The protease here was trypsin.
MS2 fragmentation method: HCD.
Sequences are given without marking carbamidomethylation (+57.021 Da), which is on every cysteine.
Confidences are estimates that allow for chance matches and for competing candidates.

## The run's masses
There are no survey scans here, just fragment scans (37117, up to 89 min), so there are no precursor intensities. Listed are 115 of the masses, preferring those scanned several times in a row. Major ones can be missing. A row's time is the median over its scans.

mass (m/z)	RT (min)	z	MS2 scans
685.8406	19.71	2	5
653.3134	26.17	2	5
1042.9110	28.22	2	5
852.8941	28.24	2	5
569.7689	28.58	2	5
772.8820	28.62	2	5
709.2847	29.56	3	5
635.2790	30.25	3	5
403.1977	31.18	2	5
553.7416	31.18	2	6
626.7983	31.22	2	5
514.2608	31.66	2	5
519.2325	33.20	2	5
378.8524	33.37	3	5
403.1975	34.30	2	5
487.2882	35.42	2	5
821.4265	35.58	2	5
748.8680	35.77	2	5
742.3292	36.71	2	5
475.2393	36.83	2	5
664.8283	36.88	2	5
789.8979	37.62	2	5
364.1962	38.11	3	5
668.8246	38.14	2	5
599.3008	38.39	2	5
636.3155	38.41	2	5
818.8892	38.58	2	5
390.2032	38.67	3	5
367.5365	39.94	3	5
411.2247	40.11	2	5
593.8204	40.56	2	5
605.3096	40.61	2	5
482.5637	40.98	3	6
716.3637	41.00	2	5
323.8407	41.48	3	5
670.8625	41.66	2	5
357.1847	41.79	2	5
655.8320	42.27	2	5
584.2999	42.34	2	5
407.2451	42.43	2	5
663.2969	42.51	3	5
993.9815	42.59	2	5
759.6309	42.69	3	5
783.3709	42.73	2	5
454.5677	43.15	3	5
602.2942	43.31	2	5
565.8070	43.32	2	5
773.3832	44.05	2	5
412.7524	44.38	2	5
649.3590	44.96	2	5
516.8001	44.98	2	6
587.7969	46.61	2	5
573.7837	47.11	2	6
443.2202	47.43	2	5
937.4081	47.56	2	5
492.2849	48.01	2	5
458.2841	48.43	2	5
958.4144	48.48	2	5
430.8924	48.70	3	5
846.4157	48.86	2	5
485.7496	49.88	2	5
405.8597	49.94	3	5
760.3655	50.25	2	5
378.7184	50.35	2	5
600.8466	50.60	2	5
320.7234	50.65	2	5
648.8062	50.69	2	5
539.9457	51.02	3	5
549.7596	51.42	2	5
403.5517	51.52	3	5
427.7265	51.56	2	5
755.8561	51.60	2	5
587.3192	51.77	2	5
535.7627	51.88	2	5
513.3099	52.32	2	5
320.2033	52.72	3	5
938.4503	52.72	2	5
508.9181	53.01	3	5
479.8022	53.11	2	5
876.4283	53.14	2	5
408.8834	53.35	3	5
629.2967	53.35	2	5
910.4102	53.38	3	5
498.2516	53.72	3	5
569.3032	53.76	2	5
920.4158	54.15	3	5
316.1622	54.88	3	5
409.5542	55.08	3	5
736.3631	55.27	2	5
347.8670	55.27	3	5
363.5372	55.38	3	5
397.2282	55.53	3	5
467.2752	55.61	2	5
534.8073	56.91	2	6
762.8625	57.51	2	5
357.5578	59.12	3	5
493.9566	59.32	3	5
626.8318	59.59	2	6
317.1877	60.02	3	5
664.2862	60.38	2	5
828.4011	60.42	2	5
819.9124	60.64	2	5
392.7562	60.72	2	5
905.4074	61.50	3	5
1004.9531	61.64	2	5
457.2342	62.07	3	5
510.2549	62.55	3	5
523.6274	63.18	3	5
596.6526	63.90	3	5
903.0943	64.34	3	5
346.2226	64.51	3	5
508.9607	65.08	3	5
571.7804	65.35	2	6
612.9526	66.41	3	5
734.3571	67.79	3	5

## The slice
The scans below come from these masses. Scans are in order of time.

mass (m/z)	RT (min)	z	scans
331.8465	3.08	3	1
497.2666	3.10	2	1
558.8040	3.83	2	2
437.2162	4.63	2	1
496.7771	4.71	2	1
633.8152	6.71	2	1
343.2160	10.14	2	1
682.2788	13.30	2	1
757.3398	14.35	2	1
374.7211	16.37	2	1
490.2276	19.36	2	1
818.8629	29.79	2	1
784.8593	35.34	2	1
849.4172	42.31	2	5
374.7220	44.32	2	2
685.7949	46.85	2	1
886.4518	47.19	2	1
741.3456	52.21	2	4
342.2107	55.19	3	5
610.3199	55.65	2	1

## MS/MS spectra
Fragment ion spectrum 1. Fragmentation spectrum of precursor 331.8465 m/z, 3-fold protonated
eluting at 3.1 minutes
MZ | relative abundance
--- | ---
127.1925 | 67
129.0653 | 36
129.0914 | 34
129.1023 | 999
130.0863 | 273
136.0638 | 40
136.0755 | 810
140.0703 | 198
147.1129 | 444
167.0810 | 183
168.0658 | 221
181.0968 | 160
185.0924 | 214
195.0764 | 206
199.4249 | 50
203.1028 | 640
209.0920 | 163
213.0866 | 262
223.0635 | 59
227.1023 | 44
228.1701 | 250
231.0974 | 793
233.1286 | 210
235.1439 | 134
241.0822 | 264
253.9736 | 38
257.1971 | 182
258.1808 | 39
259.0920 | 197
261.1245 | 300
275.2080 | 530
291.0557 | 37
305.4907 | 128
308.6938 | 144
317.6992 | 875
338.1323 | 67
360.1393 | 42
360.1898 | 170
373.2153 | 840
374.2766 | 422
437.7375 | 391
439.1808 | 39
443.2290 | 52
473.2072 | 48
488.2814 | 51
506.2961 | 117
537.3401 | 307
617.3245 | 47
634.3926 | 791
Best match: TEEPYVKK (99%)
Fragment ions: {"147.1129": "y1", "275.2080": "y2", "374.2766": "y3", "537.3401": "y4", "634.3926": "y5", "317.6992": "y5++", "231.0974": "b2", "360.1393": "b3", "129.1023": "y1-H2O", "130.0863": "y1-NH3", "257.1971": "y2-H2O", "258.1808": "y2-NH3", "373.2153": "y6-H2O++", "437.7375": "y7-H2O++", "213.0866": "b2-H2O", "439.1808": "b4-H2O", "203.1028": "a2", "209.0920": "internal-EP-H2O", "227.1023": "internal-EP", "228.1701": "internal-VK", "233.1286": "internal-PY-CO", "241.0822": "internal-EE-H2O", "259.0920": "internal-EE", "261.1245": "internal-PY", "360.1898": "internal-PYV", "136.0755": "imm(Y)"}

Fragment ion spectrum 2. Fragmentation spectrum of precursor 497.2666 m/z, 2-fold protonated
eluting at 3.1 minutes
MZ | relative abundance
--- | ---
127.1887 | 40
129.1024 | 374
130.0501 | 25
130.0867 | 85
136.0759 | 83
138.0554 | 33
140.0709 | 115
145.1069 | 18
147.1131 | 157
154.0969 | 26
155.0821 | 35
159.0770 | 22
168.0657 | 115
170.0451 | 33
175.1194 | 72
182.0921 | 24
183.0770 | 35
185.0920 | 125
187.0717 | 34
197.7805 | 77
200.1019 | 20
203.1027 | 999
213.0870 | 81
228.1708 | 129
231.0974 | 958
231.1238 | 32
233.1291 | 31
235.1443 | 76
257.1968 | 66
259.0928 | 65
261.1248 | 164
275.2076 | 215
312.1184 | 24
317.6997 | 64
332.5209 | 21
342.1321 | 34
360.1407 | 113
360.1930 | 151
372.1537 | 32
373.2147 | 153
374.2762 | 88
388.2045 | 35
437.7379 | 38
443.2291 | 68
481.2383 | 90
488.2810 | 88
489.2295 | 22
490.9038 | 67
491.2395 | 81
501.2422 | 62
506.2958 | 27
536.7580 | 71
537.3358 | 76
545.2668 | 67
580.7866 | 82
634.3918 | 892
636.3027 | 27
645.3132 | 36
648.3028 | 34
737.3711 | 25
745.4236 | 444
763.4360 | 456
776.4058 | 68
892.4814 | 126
The same neutral mass as scan 1, at another charge and at about the same time. Recurring here: that scan's b2, b3, y1, y2, y3, y4, y5 and y5++.
Best match: TEEPYVKK (99%)
Fragment ions: {"147.1131": "y1", "275.2076": "y2", "374.2762": "y3", "537.3358": "y4", "634.3918": "y5", "317.6997": "y5++", "763.4360": "y6", "892.4814": "y7", "231.0974": "b2", "360.1407": "b3", "129.1024": "y1-H2O", "130.0867": "y1-NH3", "257.1968": "y2-H2O", "745.4236": "y6-H2O", "373.2147": "y6-H2O++", "437.7379": "y7-H2O++", "213.0870": "b2-H2O", "342.1321": "b3-H2O", "203.1027": "a2", "228.1708": "internal-VK", "233.1291": "internal-PY-CO", "259.0928": "internal-EE", "261.1248": "internal-PY", "360.1930": "internal-PYV", "136.0759": "imm(Y)"}

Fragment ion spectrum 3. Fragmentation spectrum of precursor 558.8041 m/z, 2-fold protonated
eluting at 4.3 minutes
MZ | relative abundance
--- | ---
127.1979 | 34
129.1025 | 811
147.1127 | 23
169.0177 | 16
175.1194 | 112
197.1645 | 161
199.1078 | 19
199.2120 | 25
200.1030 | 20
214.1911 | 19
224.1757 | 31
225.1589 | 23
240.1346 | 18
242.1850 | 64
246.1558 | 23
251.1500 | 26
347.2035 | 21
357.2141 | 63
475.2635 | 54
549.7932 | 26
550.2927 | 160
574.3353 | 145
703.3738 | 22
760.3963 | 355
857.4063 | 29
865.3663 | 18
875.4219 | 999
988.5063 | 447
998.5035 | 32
Best match: KIDGEVQTAR (99%)
Fragment ions: {"175.1194": "y1", "246.1558": "y2", "347.2035": "y3", "475.2635": "y4", "574.3353": "y5", "703.3738": "y6", "760.3963": "y7", "875.4219": "y8", "988.5063": "y9", "242.1850": "b2", "357.2141": "b3", "857.4063": "y8-H2O", "224.1757": "b2-H2O", "225.1589": "b2-NH3", "214.1911": "a2", "549.7932": "parent-H2O++", "550.2927": "parent-NH3++"}

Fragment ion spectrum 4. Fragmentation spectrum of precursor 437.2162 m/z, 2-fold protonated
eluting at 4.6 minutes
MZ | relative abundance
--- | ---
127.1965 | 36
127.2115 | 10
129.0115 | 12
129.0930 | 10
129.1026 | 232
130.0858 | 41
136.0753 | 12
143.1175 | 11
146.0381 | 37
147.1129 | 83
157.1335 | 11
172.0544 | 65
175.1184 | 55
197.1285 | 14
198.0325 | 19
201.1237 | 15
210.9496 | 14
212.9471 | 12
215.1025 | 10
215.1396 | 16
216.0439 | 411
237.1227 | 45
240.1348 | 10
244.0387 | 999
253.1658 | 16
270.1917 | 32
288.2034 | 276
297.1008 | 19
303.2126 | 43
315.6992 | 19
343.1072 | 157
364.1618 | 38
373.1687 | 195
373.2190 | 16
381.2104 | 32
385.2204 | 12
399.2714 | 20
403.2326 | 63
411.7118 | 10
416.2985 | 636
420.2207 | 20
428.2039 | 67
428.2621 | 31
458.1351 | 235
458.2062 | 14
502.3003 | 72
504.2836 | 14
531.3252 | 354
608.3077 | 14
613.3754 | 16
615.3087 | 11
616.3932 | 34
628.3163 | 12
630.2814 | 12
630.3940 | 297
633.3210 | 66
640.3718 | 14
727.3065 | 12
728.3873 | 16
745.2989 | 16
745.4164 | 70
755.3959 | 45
Best match: (-17.03)-QACDKLR (35%); else something unlisted (65%)
Fragment ions: {"175.1184": "y1", "288.2034": "y2", "416.2985": "y3", "531.3252": "y4", "343.1072": "b3", "458.1351": "b4", "270.1917": "y2-H2O", "399.2714": "y3-NH3"}

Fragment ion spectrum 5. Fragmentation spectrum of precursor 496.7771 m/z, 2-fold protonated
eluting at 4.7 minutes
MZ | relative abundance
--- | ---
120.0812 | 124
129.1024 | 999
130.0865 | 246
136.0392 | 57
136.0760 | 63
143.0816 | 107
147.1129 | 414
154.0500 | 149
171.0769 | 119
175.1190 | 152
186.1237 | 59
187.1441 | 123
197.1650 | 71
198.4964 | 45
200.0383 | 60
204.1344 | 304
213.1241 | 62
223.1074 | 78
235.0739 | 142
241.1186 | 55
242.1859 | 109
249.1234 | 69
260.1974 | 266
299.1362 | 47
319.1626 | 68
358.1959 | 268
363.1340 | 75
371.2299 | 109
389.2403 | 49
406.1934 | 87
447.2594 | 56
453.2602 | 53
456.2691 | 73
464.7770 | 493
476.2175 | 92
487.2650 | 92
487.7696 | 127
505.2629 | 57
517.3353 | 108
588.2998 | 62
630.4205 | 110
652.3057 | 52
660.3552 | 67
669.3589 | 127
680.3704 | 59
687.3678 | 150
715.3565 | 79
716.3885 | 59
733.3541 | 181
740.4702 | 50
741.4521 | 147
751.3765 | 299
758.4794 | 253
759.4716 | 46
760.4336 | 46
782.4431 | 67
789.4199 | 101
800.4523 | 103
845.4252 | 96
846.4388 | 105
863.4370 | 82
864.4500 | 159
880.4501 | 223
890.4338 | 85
Best match: SM(+15.99)QLKELK (99%)
Fragment ions: {"147.1129": "y1", "260.1974": "y2", "389.2403": "y3", "517.3353": "y4", "630.4205": "y5", "758.4794": "y6", "453.2602": "y7++", "235.0739": "b2", "363.1340": "b3", "476.2175": "b4", "733.3541": "b6", "846.4388": "b7", "129.1024": "y1-H2O", "130.0865": "y1-NH3", "242.1859": "y2-H2O", "371.2299": "y3-H2O", "740.4702": "y6-H2O", "741.4521": "y6-NH3", "171.0769": "b2-CH4SO", "299.1362": "b3-CH4SO", "669.3589": "b6-CH4SO", "782.4431": "b7-CH4SO", "464.7770": "parent-CH4SO++", "487.7696": "parent-H2O++"}

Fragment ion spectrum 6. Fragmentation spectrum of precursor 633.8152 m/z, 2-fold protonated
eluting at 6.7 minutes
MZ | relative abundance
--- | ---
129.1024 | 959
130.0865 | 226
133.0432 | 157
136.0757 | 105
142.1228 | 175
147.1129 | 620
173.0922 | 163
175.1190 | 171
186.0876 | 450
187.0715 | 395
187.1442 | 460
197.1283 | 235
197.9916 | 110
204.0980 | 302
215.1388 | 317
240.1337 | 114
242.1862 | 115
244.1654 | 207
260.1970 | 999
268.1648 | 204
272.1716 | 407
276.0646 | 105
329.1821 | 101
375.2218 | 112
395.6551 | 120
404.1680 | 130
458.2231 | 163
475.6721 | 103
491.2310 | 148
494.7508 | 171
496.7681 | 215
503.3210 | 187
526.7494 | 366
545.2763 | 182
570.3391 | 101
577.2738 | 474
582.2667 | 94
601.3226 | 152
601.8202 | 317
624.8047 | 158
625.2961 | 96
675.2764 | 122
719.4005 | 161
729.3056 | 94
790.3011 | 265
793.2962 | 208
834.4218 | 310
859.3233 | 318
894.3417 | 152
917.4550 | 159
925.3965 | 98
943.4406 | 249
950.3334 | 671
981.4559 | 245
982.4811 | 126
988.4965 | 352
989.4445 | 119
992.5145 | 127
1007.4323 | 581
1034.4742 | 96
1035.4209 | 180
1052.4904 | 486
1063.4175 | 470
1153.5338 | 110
Best match: ITAM(+15.99)DTDKDIK (99%)
Fragment ions: {"147.1129": "y1", "260.1970": "y2", "375.2218": "y3", "503.3210": "y4", "719.4005": "y6", "834.4218": "y7", "981.4559": "y8", "491.2310": "y8++", "1052.4904": "y9", "526.7494": "y9++", "1153.5338": "y10", "577.2738": "y10++", "215.1388": "b2", "1007.4323": "b9", "129.1024": "y1-H2O", "130.0865": "y1-NH3", "242.1862": "y2-H2O", "601.3226": "y5-NH3", "917.4550": "y8-CH4SO", "988.4965": "y9-CH4SO", "1034.4742": "y9-H2O", "494.7508": "y9-CH4SO++", "545.2763": "y10-CH4SO++", "197.1283": "b2-H2O", "268.1648": "b3-H2O", "943.4406": "b9-CH4SO", "187.1442": "a2", "601.8202": "parent-CH4SO++", "624.8047": "parent-H2O++", "625.2961": "parent-NH3++", "173.0922": "internal-TA"}

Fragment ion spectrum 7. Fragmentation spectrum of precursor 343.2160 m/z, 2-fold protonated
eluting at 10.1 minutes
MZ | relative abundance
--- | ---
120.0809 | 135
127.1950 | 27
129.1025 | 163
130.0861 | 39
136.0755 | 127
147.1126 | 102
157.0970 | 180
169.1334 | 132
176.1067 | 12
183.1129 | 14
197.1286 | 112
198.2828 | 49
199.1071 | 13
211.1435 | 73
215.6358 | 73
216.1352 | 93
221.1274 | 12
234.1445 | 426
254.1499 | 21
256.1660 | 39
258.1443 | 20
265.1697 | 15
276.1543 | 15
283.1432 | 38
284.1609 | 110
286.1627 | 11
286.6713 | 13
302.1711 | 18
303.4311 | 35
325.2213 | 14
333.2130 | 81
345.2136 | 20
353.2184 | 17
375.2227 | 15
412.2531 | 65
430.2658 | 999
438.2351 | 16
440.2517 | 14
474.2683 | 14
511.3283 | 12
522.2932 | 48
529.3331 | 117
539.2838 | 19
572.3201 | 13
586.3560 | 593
Best match: VGVPVSK (99%)
Fragment ions: {"147.1126": "y1", "234.1445": "y2", "333.2130": "y3", "430.2658": "y4", "215.6358": "y4++", "529.3331": "y5", "265.1697": "y5++", "586.3560": "y6", "157.0970": "b2", "256.1660": "b3", "353.2184": "b4", "130.0861": "y1-NH3", "216.1352": "y2-H2O", "412.2531": "y4-H2O", "511.3283": "y5-H2O", "129.1025": "a2", "325.2213": "a4", "169.1334": "internal-VP-CO", "197.1286": "internal-VP", "254.1499": "internal-GVP", "284.1609": "internal-PVS"}

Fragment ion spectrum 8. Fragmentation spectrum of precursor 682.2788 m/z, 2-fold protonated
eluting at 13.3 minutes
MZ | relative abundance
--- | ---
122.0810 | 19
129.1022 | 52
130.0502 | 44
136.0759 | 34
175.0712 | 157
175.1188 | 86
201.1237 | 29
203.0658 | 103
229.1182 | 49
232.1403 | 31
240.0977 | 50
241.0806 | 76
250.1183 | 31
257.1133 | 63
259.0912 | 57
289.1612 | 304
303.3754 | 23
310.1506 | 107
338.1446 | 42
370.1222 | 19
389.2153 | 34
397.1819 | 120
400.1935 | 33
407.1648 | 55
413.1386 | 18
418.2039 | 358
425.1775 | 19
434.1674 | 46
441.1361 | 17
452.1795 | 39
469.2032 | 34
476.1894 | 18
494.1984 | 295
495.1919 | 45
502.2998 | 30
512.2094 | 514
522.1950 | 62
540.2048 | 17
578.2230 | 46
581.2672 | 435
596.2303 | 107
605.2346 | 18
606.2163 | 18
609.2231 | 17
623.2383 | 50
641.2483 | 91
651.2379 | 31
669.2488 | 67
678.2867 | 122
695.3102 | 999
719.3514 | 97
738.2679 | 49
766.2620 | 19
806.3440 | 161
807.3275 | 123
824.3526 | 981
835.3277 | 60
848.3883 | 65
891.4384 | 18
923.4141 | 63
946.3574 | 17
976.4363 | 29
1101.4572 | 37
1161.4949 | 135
Best match: unassigned

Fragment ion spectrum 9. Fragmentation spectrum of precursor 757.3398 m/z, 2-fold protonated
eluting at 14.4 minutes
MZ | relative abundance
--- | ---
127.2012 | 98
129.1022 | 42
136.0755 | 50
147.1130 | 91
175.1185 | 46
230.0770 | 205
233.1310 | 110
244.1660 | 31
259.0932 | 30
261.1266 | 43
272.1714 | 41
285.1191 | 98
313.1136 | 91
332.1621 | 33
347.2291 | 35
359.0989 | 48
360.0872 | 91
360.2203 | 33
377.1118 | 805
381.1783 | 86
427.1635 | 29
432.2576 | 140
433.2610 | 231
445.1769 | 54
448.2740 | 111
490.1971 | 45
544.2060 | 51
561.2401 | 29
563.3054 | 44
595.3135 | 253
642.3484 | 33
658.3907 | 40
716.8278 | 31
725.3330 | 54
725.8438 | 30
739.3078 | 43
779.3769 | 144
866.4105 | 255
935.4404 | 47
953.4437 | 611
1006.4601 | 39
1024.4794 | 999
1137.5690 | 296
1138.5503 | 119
Best match: DNM(+15.99)IASSSEDTTVK (99%)
Fragment ions: {"147.1130": "y1", "347.2291": "y3", "448.2740": "y4", "563.3054": "y5", "779.3769": "y7", "866.4105": "y8", "953.4437": "y9", "1024.4794": "y10", "1137.5690": "y11", "230.0770": "b2", "377.1118": "b3", "490.1971": "b4", "129.1022": "y1-H2O", "935.4404": "y9-H2O", "1006.4601": "y10-H2O", "313.1136": "b3-CH4SO", "359.0989": "b3-H2O", "360.0872": "b3-NH3", "544.2060": "b5-NH3", "233.1310": "internal-M(+15.99)I-CO", "261.1266": "internal-M(+15.99)I", "332.1621": "internal-M(+15.99)IA"}

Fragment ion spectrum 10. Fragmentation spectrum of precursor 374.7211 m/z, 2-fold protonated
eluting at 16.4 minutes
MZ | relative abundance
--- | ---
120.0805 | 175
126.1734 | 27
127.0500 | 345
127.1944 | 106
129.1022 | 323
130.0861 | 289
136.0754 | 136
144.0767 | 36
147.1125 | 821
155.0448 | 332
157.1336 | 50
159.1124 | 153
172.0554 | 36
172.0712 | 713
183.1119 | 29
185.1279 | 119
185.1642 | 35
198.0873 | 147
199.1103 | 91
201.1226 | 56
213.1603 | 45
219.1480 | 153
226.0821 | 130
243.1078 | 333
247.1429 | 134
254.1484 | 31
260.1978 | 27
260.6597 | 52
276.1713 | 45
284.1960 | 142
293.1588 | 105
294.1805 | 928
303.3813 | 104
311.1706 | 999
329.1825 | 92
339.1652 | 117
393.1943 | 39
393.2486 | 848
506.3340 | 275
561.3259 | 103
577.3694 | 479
Best match: GNAIVFK (99%)
Fragment ions: {"147.1125": "y1", "294.1805": "y2", "393.2486": "y3", "506.3340": "y4", "577.3694": "y5", "172.0712": "b2", "243.1078": "b3", "129.1022": "y1-H2O", "130.0861": "y1-NH3", "276.1713": "y2-H2O", "155.0448": "b2-NH3", "226.0821": "b3-NH3", "339.1652": "b4-NH3", "144.0767": "a2", "157.1336": "internal-AI-CO", "185.1279": "internal-AI", "185.1642": "internal-IV-CO", "213.1603": "internal-IV", "219.1480": "internal-VF-CO", "247.1429": "internal-VF", "284.1960": "internal-AIV", "120.0805": "imm(F)"}

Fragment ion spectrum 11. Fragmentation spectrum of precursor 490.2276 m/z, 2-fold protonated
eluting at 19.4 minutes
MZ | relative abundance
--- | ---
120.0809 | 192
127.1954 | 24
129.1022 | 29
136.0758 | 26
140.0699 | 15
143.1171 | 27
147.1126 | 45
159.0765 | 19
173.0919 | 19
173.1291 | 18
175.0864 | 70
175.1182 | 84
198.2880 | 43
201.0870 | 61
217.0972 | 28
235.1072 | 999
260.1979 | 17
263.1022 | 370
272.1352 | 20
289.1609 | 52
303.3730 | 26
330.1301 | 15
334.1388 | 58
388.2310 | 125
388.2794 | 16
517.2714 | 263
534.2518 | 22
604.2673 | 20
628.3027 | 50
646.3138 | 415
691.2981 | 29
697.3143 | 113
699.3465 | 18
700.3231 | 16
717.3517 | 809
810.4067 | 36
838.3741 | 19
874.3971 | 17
Best match: DFAEEVNR (99%)
Fragment ions: {"175.1182": "y1", "289.1609": "y2", "388.2310": "y3", "517.2714": "y4", "646.3138": "y5", "717.3517": "y6", "263.1022": "b2", "334.1388": "b3", "691.2981": "b6", "272.1352": "y2-NH3", "628.3027": "y5-H2O", "699.3465": "y6-H2O", "700.3231": "y6-NH3", "235.1072": "a2", "173.0919": "internal-AE-CO", "201.0870": "internal-AE", "330.1301": "internal-AEE", "120.0809": "imm(F)"}

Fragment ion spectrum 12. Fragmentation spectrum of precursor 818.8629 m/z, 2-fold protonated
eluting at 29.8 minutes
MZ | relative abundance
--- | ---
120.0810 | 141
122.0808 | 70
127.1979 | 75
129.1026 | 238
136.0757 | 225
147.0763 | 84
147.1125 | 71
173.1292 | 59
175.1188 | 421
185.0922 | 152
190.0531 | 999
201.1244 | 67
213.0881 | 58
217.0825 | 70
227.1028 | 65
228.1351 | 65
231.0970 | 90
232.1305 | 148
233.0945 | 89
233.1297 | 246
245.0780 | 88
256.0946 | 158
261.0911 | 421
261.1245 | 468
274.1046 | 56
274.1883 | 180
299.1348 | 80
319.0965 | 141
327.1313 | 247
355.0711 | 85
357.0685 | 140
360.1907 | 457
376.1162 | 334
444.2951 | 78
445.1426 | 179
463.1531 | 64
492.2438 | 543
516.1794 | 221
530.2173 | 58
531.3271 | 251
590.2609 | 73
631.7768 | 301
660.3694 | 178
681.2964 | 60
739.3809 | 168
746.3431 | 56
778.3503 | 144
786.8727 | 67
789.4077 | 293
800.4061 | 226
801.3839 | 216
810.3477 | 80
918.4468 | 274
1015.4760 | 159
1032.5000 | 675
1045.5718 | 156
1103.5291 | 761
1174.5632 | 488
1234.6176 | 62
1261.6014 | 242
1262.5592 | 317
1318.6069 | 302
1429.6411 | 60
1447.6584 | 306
Best match: (+42.01)-M(+15.99)EGSAANEEESGLVR (99%)
Fragment ions: {"175.1188": "y1", "274.1883": "y2", "444.2951": "y4", "531.3271": "y5", "660.3694": "y6", "789.4077": "y7", "918.4468": "y8", "1032.5000": "y9", "1103.5291": "y10", "1174.5632": "y11", "1261.6014": "y12", "1318.6069": "y13", "1447.6584": "y14", "190.0531": "b1", "319.0965": "b2", "376.1162": "b3", "463.1531": "b4", "1015.4760": "y9-NH3", "1429.6411": "y14-H2O", "445.1426": "b4-H2O", "516.1794": "b5-H2O", "810.3477": "parent-NH3++", "217.0825": "internal-ES", "256.0946": "internal-EGS-H2O", "274.1046": "internal-EGS"}

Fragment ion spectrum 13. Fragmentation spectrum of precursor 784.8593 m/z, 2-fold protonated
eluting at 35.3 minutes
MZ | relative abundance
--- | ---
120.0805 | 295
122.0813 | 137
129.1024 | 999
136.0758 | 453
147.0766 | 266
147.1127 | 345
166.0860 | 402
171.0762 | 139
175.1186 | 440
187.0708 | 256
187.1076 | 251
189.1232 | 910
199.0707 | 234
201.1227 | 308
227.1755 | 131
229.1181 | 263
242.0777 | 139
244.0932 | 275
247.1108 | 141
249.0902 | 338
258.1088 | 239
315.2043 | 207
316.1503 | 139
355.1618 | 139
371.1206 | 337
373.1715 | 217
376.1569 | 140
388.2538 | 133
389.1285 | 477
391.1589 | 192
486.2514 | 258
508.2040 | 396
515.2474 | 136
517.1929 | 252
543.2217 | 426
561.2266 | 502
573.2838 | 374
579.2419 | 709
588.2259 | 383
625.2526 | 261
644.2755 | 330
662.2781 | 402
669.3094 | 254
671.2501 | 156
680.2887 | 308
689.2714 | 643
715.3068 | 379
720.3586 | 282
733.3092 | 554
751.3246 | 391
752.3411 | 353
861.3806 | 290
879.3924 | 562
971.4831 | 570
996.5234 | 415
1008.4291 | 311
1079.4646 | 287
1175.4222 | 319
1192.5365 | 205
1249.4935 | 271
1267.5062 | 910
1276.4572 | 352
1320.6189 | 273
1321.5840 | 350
Best match: TSTM(+15.99)AATAQEGSDLLG (99%)
Fragment ions: {"189.1232": "y2", "508.2040": "b5", "579.2419": "b6", "680.2887": "b7", "751.3246": "b8", "879.3924": "b9", "1008.4291": "b10", "1267.5062": "b13", "486.2514": "y5-H2O", "171.0762": "b2-H2O", "373.1715": "b4-CH4SO", "515.2474": "b6-CH4SO", "561.2266": "b6-H2O", "662.2781": "b7-H2O", "733.3092": "b8-H2O", "861.3806": "b9-H2O", "1249.4935": "b13-H2O", "316.1503": "internal-SDL", "389.1285": "internal-EGSD"}

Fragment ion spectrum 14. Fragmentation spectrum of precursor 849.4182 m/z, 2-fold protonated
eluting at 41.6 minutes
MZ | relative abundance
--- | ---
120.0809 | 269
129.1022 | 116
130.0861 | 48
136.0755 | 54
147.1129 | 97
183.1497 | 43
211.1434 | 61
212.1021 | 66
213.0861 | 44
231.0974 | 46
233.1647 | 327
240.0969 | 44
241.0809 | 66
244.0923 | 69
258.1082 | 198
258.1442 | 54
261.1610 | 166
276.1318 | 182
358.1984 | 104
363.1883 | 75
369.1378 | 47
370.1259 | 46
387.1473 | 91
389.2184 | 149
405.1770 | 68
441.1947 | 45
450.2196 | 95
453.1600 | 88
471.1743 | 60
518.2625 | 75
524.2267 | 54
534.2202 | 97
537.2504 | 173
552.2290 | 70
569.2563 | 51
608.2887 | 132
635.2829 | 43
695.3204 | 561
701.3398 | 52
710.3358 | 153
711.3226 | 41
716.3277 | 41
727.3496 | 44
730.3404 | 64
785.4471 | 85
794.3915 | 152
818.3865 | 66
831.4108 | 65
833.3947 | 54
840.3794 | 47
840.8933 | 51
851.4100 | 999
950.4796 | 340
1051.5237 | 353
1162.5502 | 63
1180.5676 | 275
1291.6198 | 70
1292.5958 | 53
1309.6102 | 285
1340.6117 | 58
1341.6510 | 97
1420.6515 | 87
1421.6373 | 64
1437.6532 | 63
Best match: IFQEETVGVSASSSEK (99%)
Fragment ions: {"147.1129": "y1", "363.1883": "y3", "450.2196": "y4", "537.2504": "y5", "608.2887": "y6", "695.3204": "y7", "794.3915": "y8", "851.4100": "y9", "950.4796": "y10", "1051.5237": "y11", "1180.5676": "y12", "1309.6102": "y13", "261.1610": "b2", "389.2184": "b3", "518.2625": "b4", "129.1022": "y1-H2O", "130.0861": "y1-NH3", "258.1442": "y2-H2O", "833.3947": "y9-H2O", "1162.5502": "y12-H2O", "1292.5958": "y13-NH3", "1420.6515": "y14-NH3", "710.3358": "y14-H2O++", "730.3404": "b6-H2O", "233.1647": "a2", "840.8933": "parent-NH3++", "213.0861": "internal-ET-H2O", "231.0974": "internal-ET", "240.0969": "internal-QE-H2O", "258.1082": "internal-QE", "276.1318": "internal-FQ", "405.1770": "internal-FQE", "534.2202": "internal-FQEE", "120.0809": "imm(F)"}

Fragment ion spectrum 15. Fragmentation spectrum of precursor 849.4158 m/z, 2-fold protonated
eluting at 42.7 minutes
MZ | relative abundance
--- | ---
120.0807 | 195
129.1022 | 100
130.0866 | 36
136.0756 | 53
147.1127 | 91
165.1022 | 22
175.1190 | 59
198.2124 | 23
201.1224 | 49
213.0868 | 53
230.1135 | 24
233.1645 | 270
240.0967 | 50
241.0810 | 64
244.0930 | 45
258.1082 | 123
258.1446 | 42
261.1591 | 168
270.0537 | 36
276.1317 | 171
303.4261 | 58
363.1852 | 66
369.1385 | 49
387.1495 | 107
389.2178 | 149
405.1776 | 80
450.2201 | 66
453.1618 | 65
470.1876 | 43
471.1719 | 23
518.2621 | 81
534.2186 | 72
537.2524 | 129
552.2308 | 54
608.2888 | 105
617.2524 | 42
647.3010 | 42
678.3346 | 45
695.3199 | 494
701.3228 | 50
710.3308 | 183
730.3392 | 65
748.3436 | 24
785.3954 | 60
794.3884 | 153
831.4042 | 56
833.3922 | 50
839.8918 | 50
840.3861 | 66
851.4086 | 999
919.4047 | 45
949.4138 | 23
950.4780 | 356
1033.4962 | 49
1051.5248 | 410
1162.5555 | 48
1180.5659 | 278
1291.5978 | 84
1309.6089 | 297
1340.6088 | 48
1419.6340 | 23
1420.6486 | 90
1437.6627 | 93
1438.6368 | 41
Same precursor as scan 14. Recurring here: that scan's y6, y7, y8, y9, y10, y11, y12 and y13.
Best match: IFQEETVGVSASSSEK (99%)
Fragment ions: {"147.1127": "y1", "363.1852": "y3", "450.2201": "y4", "537.2524": "y5", "608.2888": "y6", "695.3199": "y7", "794.3884": "y8", "851.4086": "y9", "950.4780": "y10", "1051.5248": "y11", "1180.5659": "y12", "1309.6089": "y13", "1437.6627": "y14", "261.1591": "b2", "389.2178": "b3", "518.2621": "b4", "647.3010": "b5", "748.3436": "b6", "129.1022": "y1-H2O", "130.0866": "y1-NH3", "258.1446": "y2-H2O", "833.3922": "y9-H2O", "1162.5555": "y12-H2O", "1291.5978": "y13-H2O", "1420.6486": "y14-NH3", "710.3308": "y14-H2O++", "730.3392": "b6-H2O", "233.1645": "a2", "201.1224": "internal-TV", "230.1135": "internal-QE-CO", "240.0967": "internal-QE-H2O", "258.1082": "internal-QE", "276.1317": "internal-FQ", "369.1385": "internal-QEE-H2O", "387.1495": "internal-QEE", "405.1776": "internal-FQE", "534.2186": "internal-FQEE", "120.0807": "imm(F)"}

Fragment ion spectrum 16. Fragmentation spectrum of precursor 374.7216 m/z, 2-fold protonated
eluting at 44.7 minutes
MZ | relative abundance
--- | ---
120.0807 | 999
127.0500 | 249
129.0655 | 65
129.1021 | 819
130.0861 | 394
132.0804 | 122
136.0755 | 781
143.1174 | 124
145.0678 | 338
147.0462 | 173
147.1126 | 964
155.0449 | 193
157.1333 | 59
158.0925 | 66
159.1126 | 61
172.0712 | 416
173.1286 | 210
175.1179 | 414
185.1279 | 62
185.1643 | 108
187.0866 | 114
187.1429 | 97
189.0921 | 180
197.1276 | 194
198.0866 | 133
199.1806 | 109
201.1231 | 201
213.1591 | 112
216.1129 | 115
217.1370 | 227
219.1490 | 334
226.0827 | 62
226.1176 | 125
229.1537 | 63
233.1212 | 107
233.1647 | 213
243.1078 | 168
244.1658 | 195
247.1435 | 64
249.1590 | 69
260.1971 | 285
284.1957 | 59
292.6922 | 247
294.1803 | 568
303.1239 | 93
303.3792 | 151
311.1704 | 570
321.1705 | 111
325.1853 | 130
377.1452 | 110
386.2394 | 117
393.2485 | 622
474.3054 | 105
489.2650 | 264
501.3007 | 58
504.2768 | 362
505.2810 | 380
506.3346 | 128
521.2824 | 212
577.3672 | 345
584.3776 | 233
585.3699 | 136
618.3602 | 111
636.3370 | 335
Same precursor as scan 10, but 28 min later. The peaks in common include scan 10's b2, b3, y1, y2, y3, y4 and y5.
Best match: GNAIVFK (95%)
Fragment ions: {"147.1126": "y1", "294.1803": "y2", "393.2485": "y3", "506.3346": "y4", "577.3672": "y5", "172.0712": "b2", "243.1078": "b3", "129.1021": "y1-H2O", "130.0861": "y1-NH3", "155.0449": "b2-NH3", "226.0827": "b3-NH3", "284.1957": "internal-AIV", "120.0807": "imm(F)"}

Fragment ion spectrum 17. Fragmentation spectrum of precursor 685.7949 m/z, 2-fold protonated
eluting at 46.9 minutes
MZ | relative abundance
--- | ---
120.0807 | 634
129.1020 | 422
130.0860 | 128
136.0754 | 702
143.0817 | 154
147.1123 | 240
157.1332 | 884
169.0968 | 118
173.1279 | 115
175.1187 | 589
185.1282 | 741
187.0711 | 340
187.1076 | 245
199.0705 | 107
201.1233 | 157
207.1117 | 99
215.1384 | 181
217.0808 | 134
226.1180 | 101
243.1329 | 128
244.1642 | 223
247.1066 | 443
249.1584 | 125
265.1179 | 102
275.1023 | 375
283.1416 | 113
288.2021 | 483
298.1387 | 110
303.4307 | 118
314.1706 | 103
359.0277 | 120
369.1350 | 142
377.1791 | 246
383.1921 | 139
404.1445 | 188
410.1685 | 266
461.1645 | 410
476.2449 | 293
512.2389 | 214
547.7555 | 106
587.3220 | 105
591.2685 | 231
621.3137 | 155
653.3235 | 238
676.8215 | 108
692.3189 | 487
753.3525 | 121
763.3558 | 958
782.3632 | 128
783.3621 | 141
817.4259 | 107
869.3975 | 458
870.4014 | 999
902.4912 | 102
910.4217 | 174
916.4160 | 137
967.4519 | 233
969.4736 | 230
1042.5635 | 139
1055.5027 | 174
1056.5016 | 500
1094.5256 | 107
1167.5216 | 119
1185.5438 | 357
Best match: (-17.03)-QYEGFATDVSDR (99%)
Fragment ions: {"175.1187": "y1", "377.1791": "y3", "476.2449": "y4", "591.2685": "y5", "692.3189": "y6", "763.3558": "y7", "910.4217": "y8", "967.4519": "y9", "275.1023": "b2", "404.1445": "b3", "461.1645": "b4", "247.1066": "a2", "120.0807": "imm(F)", "136.0754": "imm(Y)"}

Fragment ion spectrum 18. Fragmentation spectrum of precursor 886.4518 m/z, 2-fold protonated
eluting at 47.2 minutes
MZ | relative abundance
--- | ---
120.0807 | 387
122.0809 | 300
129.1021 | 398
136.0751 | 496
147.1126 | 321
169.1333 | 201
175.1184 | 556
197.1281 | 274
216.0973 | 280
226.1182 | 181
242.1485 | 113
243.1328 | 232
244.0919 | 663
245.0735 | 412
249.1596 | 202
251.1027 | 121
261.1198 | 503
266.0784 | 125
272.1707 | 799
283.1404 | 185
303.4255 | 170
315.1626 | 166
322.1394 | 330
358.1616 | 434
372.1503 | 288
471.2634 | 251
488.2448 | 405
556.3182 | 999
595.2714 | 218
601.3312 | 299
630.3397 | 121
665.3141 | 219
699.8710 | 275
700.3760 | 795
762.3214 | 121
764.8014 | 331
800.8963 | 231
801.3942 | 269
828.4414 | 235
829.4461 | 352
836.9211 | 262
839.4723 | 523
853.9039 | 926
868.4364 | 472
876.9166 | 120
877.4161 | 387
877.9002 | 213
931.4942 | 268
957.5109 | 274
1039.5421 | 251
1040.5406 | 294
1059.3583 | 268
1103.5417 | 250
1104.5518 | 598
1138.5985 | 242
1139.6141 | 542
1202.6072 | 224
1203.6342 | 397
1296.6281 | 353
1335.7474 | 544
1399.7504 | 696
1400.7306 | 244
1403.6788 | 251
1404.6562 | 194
Best match: AGDQPVVMQNLKTEP(+15.99)K as its M+1 isotope (50%); else something unlisted (50%)
Fragment ions: {"147.1126": "y1", "1104.5518": "y9", "1203.6342": "y10", "1399.7504": "y12", "700.3760": "y12++", "244.0919": "b3", "372.1503": "b4", "129.1021": "y1-H2O", "242.1485": "y2-H2O", "243.1328": "y2-NH3", "828.4414": "y7-NH3", "216.0973": "a3", "829.4461": "y7-NH3 isotope"}

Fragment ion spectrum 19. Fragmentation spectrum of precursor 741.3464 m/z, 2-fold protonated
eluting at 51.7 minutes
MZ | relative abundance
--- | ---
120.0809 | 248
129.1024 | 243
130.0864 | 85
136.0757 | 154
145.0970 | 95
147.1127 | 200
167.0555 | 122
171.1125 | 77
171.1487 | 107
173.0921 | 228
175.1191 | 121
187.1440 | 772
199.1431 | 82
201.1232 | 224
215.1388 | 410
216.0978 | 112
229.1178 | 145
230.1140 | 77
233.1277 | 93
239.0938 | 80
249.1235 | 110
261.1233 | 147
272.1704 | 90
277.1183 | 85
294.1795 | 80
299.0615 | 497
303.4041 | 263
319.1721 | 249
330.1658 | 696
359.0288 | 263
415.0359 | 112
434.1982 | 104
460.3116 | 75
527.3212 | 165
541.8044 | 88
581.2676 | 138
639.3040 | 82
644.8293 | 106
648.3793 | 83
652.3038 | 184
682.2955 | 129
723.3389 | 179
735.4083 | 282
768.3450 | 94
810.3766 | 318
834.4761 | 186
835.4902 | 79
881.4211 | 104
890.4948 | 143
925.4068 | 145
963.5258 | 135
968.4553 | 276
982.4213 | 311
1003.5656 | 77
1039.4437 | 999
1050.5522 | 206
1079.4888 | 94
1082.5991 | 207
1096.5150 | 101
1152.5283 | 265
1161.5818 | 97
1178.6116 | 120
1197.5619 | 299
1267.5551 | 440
Best match: TLDLGGDSAAFDSGR (99%)
Fragment ions: {"175.1191": "y1", "319.1721": "y3", "434.1982": "y4", "581.2676": "y5", "652.3038": "y6", "723.3389": "y7", "810.3766": "y8", "925.4068": "y9", "982.4213": "y10", "1039.4437": "y11", "1152.5283": "y12", "1267.5551": "y13", "215.1388": "b2", "330.1658": "b3", "187.1440": "a2", "171.1125": "internal-LG", "201.1232": "internal-LD-CO", "229.1178": "internal-LD", "230.1140": "internal-SAA", "120.0809": "imm(F)"}
Another precursor seems to contribute: TAITQSIETEDFK, 2+, precursor 741.88. Ions: y1 147.1127, b2 173.0921, y2 294.1795, y6 768.3450, y7 881.4211, y8 968.4553, y9 1096.5150, y10 1197.5619

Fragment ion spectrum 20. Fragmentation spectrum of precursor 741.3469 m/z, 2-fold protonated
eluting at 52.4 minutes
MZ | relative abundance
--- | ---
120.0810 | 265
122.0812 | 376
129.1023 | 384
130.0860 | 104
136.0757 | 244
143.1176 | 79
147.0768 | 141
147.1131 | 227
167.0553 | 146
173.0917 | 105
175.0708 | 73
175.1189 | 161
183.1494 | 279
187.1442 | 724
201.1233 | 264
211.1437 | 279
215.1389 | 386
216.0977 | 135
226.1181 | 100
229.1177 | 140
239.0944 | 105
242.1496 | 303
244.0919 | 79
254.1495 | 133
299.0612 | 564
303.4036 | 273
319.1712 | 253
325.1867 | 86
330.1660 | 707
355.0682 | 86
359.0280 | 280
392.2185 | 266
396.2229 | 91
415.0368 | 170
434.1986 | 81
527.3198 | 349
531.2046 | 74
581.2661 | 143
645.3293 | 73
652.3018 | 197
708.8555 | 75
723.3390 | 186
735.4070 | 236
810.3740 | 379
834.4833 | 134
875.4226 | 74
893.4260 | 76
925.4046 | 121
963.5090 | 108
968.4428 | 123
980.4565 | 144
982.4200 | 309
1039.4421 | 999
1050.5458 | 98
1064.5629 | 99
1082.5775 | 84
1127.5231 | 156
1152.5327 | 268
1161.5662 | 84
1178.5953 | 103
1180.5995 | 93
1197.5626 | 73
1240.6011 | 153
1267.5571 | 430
The same precursor as scan 19. The peaks in common include that scan's y6, y7, y8, y9, y10, y11, y12 and y13.
Best match: TLDLGGDSAAFDSGR (99%)
Fragment ions: {"175.1189": "y1", "319.1712": "y3", "434.1986": "y4", "581.2661": "y5", "652.3018": "y6", "723.3390": "y7", "810.3740": "y8", "925.4046": "y9", "982.4200": "y10", "1039.4421": "y11", "1152.5327": "y12", "1267.5571": "y13", "215.1389": "b2", "330.1660": "b3", "187.1442": "a2", "201.1233": "internal-LD-CO", "229.1177": "internal-LD", "120.0810": "imm(F)"}

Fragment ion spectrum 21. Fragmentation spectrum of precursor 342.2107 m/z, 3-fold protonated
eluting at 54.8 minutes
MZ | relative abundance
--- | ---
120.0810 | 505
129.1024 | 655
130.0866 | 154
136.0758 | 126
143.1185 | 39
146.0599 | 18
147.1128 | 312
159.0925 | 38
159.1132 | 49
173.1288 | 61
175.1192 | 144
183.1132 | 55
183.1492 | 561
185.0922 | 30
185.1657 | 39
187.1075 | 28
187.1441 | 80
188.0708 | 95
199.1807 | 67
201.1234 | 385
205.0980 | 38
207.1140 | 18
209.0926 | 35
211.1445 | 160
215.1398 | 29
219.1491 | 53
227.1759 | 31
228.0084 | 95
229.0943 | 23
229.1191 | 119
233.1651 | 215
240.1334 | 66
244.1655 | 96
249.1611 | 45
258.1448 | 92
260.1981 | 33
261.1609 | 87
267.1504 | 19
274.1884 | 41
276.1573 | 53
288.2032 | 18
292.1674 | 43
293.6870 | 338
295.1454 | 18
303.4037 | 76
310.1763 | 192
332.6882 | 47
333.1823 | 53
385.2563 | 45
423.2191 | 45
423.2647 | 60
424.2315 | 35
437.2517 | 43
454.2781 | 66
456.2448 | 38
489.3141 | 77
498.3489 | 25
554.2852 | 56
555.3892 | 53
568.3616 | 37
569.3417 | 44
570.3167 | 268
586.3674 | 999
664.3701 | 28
Best match: VEPIPSKVR (95%)
Fragment ions: {"175.1192": "y1", "274.1884": "y2", "489.3141": "y4", "586.3674": "y5", "293.6870": "y5++", "229.1191": "b2", "385.2563": "y3-NH3", "568.3616": "y5-H2O", "569.3417": "y5-NH3", "201.1234": "a2"}

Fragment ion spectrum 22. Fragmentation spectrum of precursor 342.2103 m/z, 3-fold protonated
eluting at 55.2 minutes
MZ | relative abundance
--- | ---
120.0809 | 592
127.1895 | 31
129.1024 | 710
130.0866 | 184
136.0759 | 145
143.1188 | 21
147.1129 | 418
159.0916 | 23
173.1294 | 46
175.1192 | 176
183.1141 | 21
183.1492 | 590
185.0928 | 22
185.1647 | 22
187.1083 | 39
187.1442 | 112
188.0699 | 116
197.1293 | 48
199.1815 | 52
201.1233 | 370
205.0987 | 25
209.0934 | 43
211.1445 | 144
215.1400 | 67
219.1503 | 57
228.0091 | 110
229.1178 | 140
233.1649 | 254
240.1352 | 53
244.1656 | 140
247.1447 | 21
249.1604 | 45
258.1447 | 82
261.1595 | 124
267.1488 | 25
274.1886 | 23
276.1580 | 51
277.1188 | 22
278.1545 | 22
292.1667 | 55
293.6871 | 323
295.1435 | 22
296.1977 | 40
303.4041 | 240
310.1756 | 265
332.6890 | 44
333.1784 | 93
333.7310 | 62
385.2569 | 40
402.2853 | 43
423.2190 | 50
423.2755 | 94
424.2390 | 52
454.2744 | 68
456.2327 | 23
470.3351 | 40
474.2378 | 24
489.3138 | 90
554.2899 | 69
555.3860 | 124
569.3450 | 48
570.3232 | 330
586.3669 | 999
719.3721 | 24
The same precursor as scan 21 and at about the same time. The peaks in common include that scan's b2, y1, y2, y4, y5 and y5++.
Best match: VEPIPSKVR (99%)
Fragment ions: {"175.1192": "y1", "274.1886": "y2", "402.2853": "y3", "489.3138": "y4", "586.3669": "y5", "293.6871": "y5++", "229.1178": "b2", "385.2569": "y3-NH3", "569.3450": "y5-NH3", "454.2744": "y8-H2O++", "201.1233": "a2"}

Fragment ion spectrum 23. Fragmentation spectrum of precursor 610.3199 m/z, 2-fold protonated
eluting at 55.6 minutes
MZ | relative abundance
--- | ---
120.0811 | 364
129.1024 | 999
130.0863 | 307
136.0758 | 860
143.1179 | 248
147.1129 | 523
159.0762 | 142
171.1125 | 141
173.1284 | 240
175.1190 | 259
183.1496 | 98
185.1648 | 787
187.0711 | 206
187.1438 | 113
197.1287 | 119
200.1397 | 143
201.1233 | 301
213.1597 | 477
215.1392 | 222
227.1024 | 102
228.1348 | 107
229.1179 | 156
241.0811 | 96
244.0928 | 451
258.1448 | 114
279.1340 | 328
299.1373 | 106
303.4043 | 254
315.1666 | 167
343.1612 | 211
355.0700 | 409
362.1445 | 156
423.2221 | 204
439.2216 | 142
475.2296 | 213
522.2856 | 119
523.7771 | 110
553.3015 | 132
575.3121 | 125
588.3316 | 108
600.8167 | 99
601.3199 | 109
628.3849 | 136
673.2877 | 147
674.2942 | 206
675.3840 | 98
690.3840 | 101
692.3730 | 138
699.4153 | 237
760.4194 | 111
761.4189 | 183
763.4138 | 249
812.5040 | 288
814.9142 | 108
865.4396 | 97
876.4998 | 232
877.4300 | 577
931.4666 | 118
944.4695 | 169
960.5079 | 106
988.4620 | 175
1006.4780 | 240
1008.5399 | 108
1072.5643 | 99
Best match: IVEPEEVFEK as its M+1 isotope (99%)
Fragment ions: {"147.1129": "y1", "423.2221": "y3", "522.2856": "y4", "877.4300": "y7", "439.2216": "y7++", "1006.4780": "y8", "213.1597": "b2", "129.1024": "y1-H2O", "130.0863": "y1-NH3", "258.1448": "y2-H2O", "988.4620": "y8-H2O", "185.1648": "a2", "600.8167": "parent-H2O++", "120.0811": "imm(F)", "601.3199": "parent-H2O++ isotope"}

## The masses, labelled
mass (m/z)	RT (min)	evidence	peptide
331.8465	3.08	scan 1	TEEPYVKK
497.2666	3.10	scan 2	TEEPYVKK
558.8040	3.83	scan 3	KIDGEVQTAR
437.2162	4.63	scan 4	(-17.03)-QACDKLR (only a guess)
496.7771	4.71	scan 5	SM(+15.99)QLKELK
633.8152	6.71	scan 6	ITAM(+15.99)DTDKDIK
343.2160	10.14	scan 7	VGVPVSK
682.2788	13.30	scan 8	unlabelled
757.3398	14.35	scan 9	DNM(+15.99)IASSSEDTTVK
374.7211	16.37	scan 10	GNAIVFK
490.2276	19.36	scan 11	DFAEEVNR
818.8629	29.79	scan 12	(+42.01)-M(+15.99)EGSAANEEESGLVR
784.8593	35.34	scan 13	TSTM(+15.99)AATAQEGSDLLG
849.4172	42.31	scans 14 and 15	IFQEETVGVSASSSEK
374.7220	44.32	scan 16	GNAIVFK
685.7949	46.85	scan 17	(-17.03)-QYEGFATDVSDR
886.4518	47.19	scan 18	AGDQPVVMQNLKTEP(+15.99)K as its M+1 isotope (uncertain)
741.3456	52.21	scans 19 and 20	TLDLGGDSAAFDSGR
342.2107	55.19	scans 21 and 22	VEPIPSKVR
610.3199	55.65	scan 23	IVEPEEVFEK as its M+1 isotope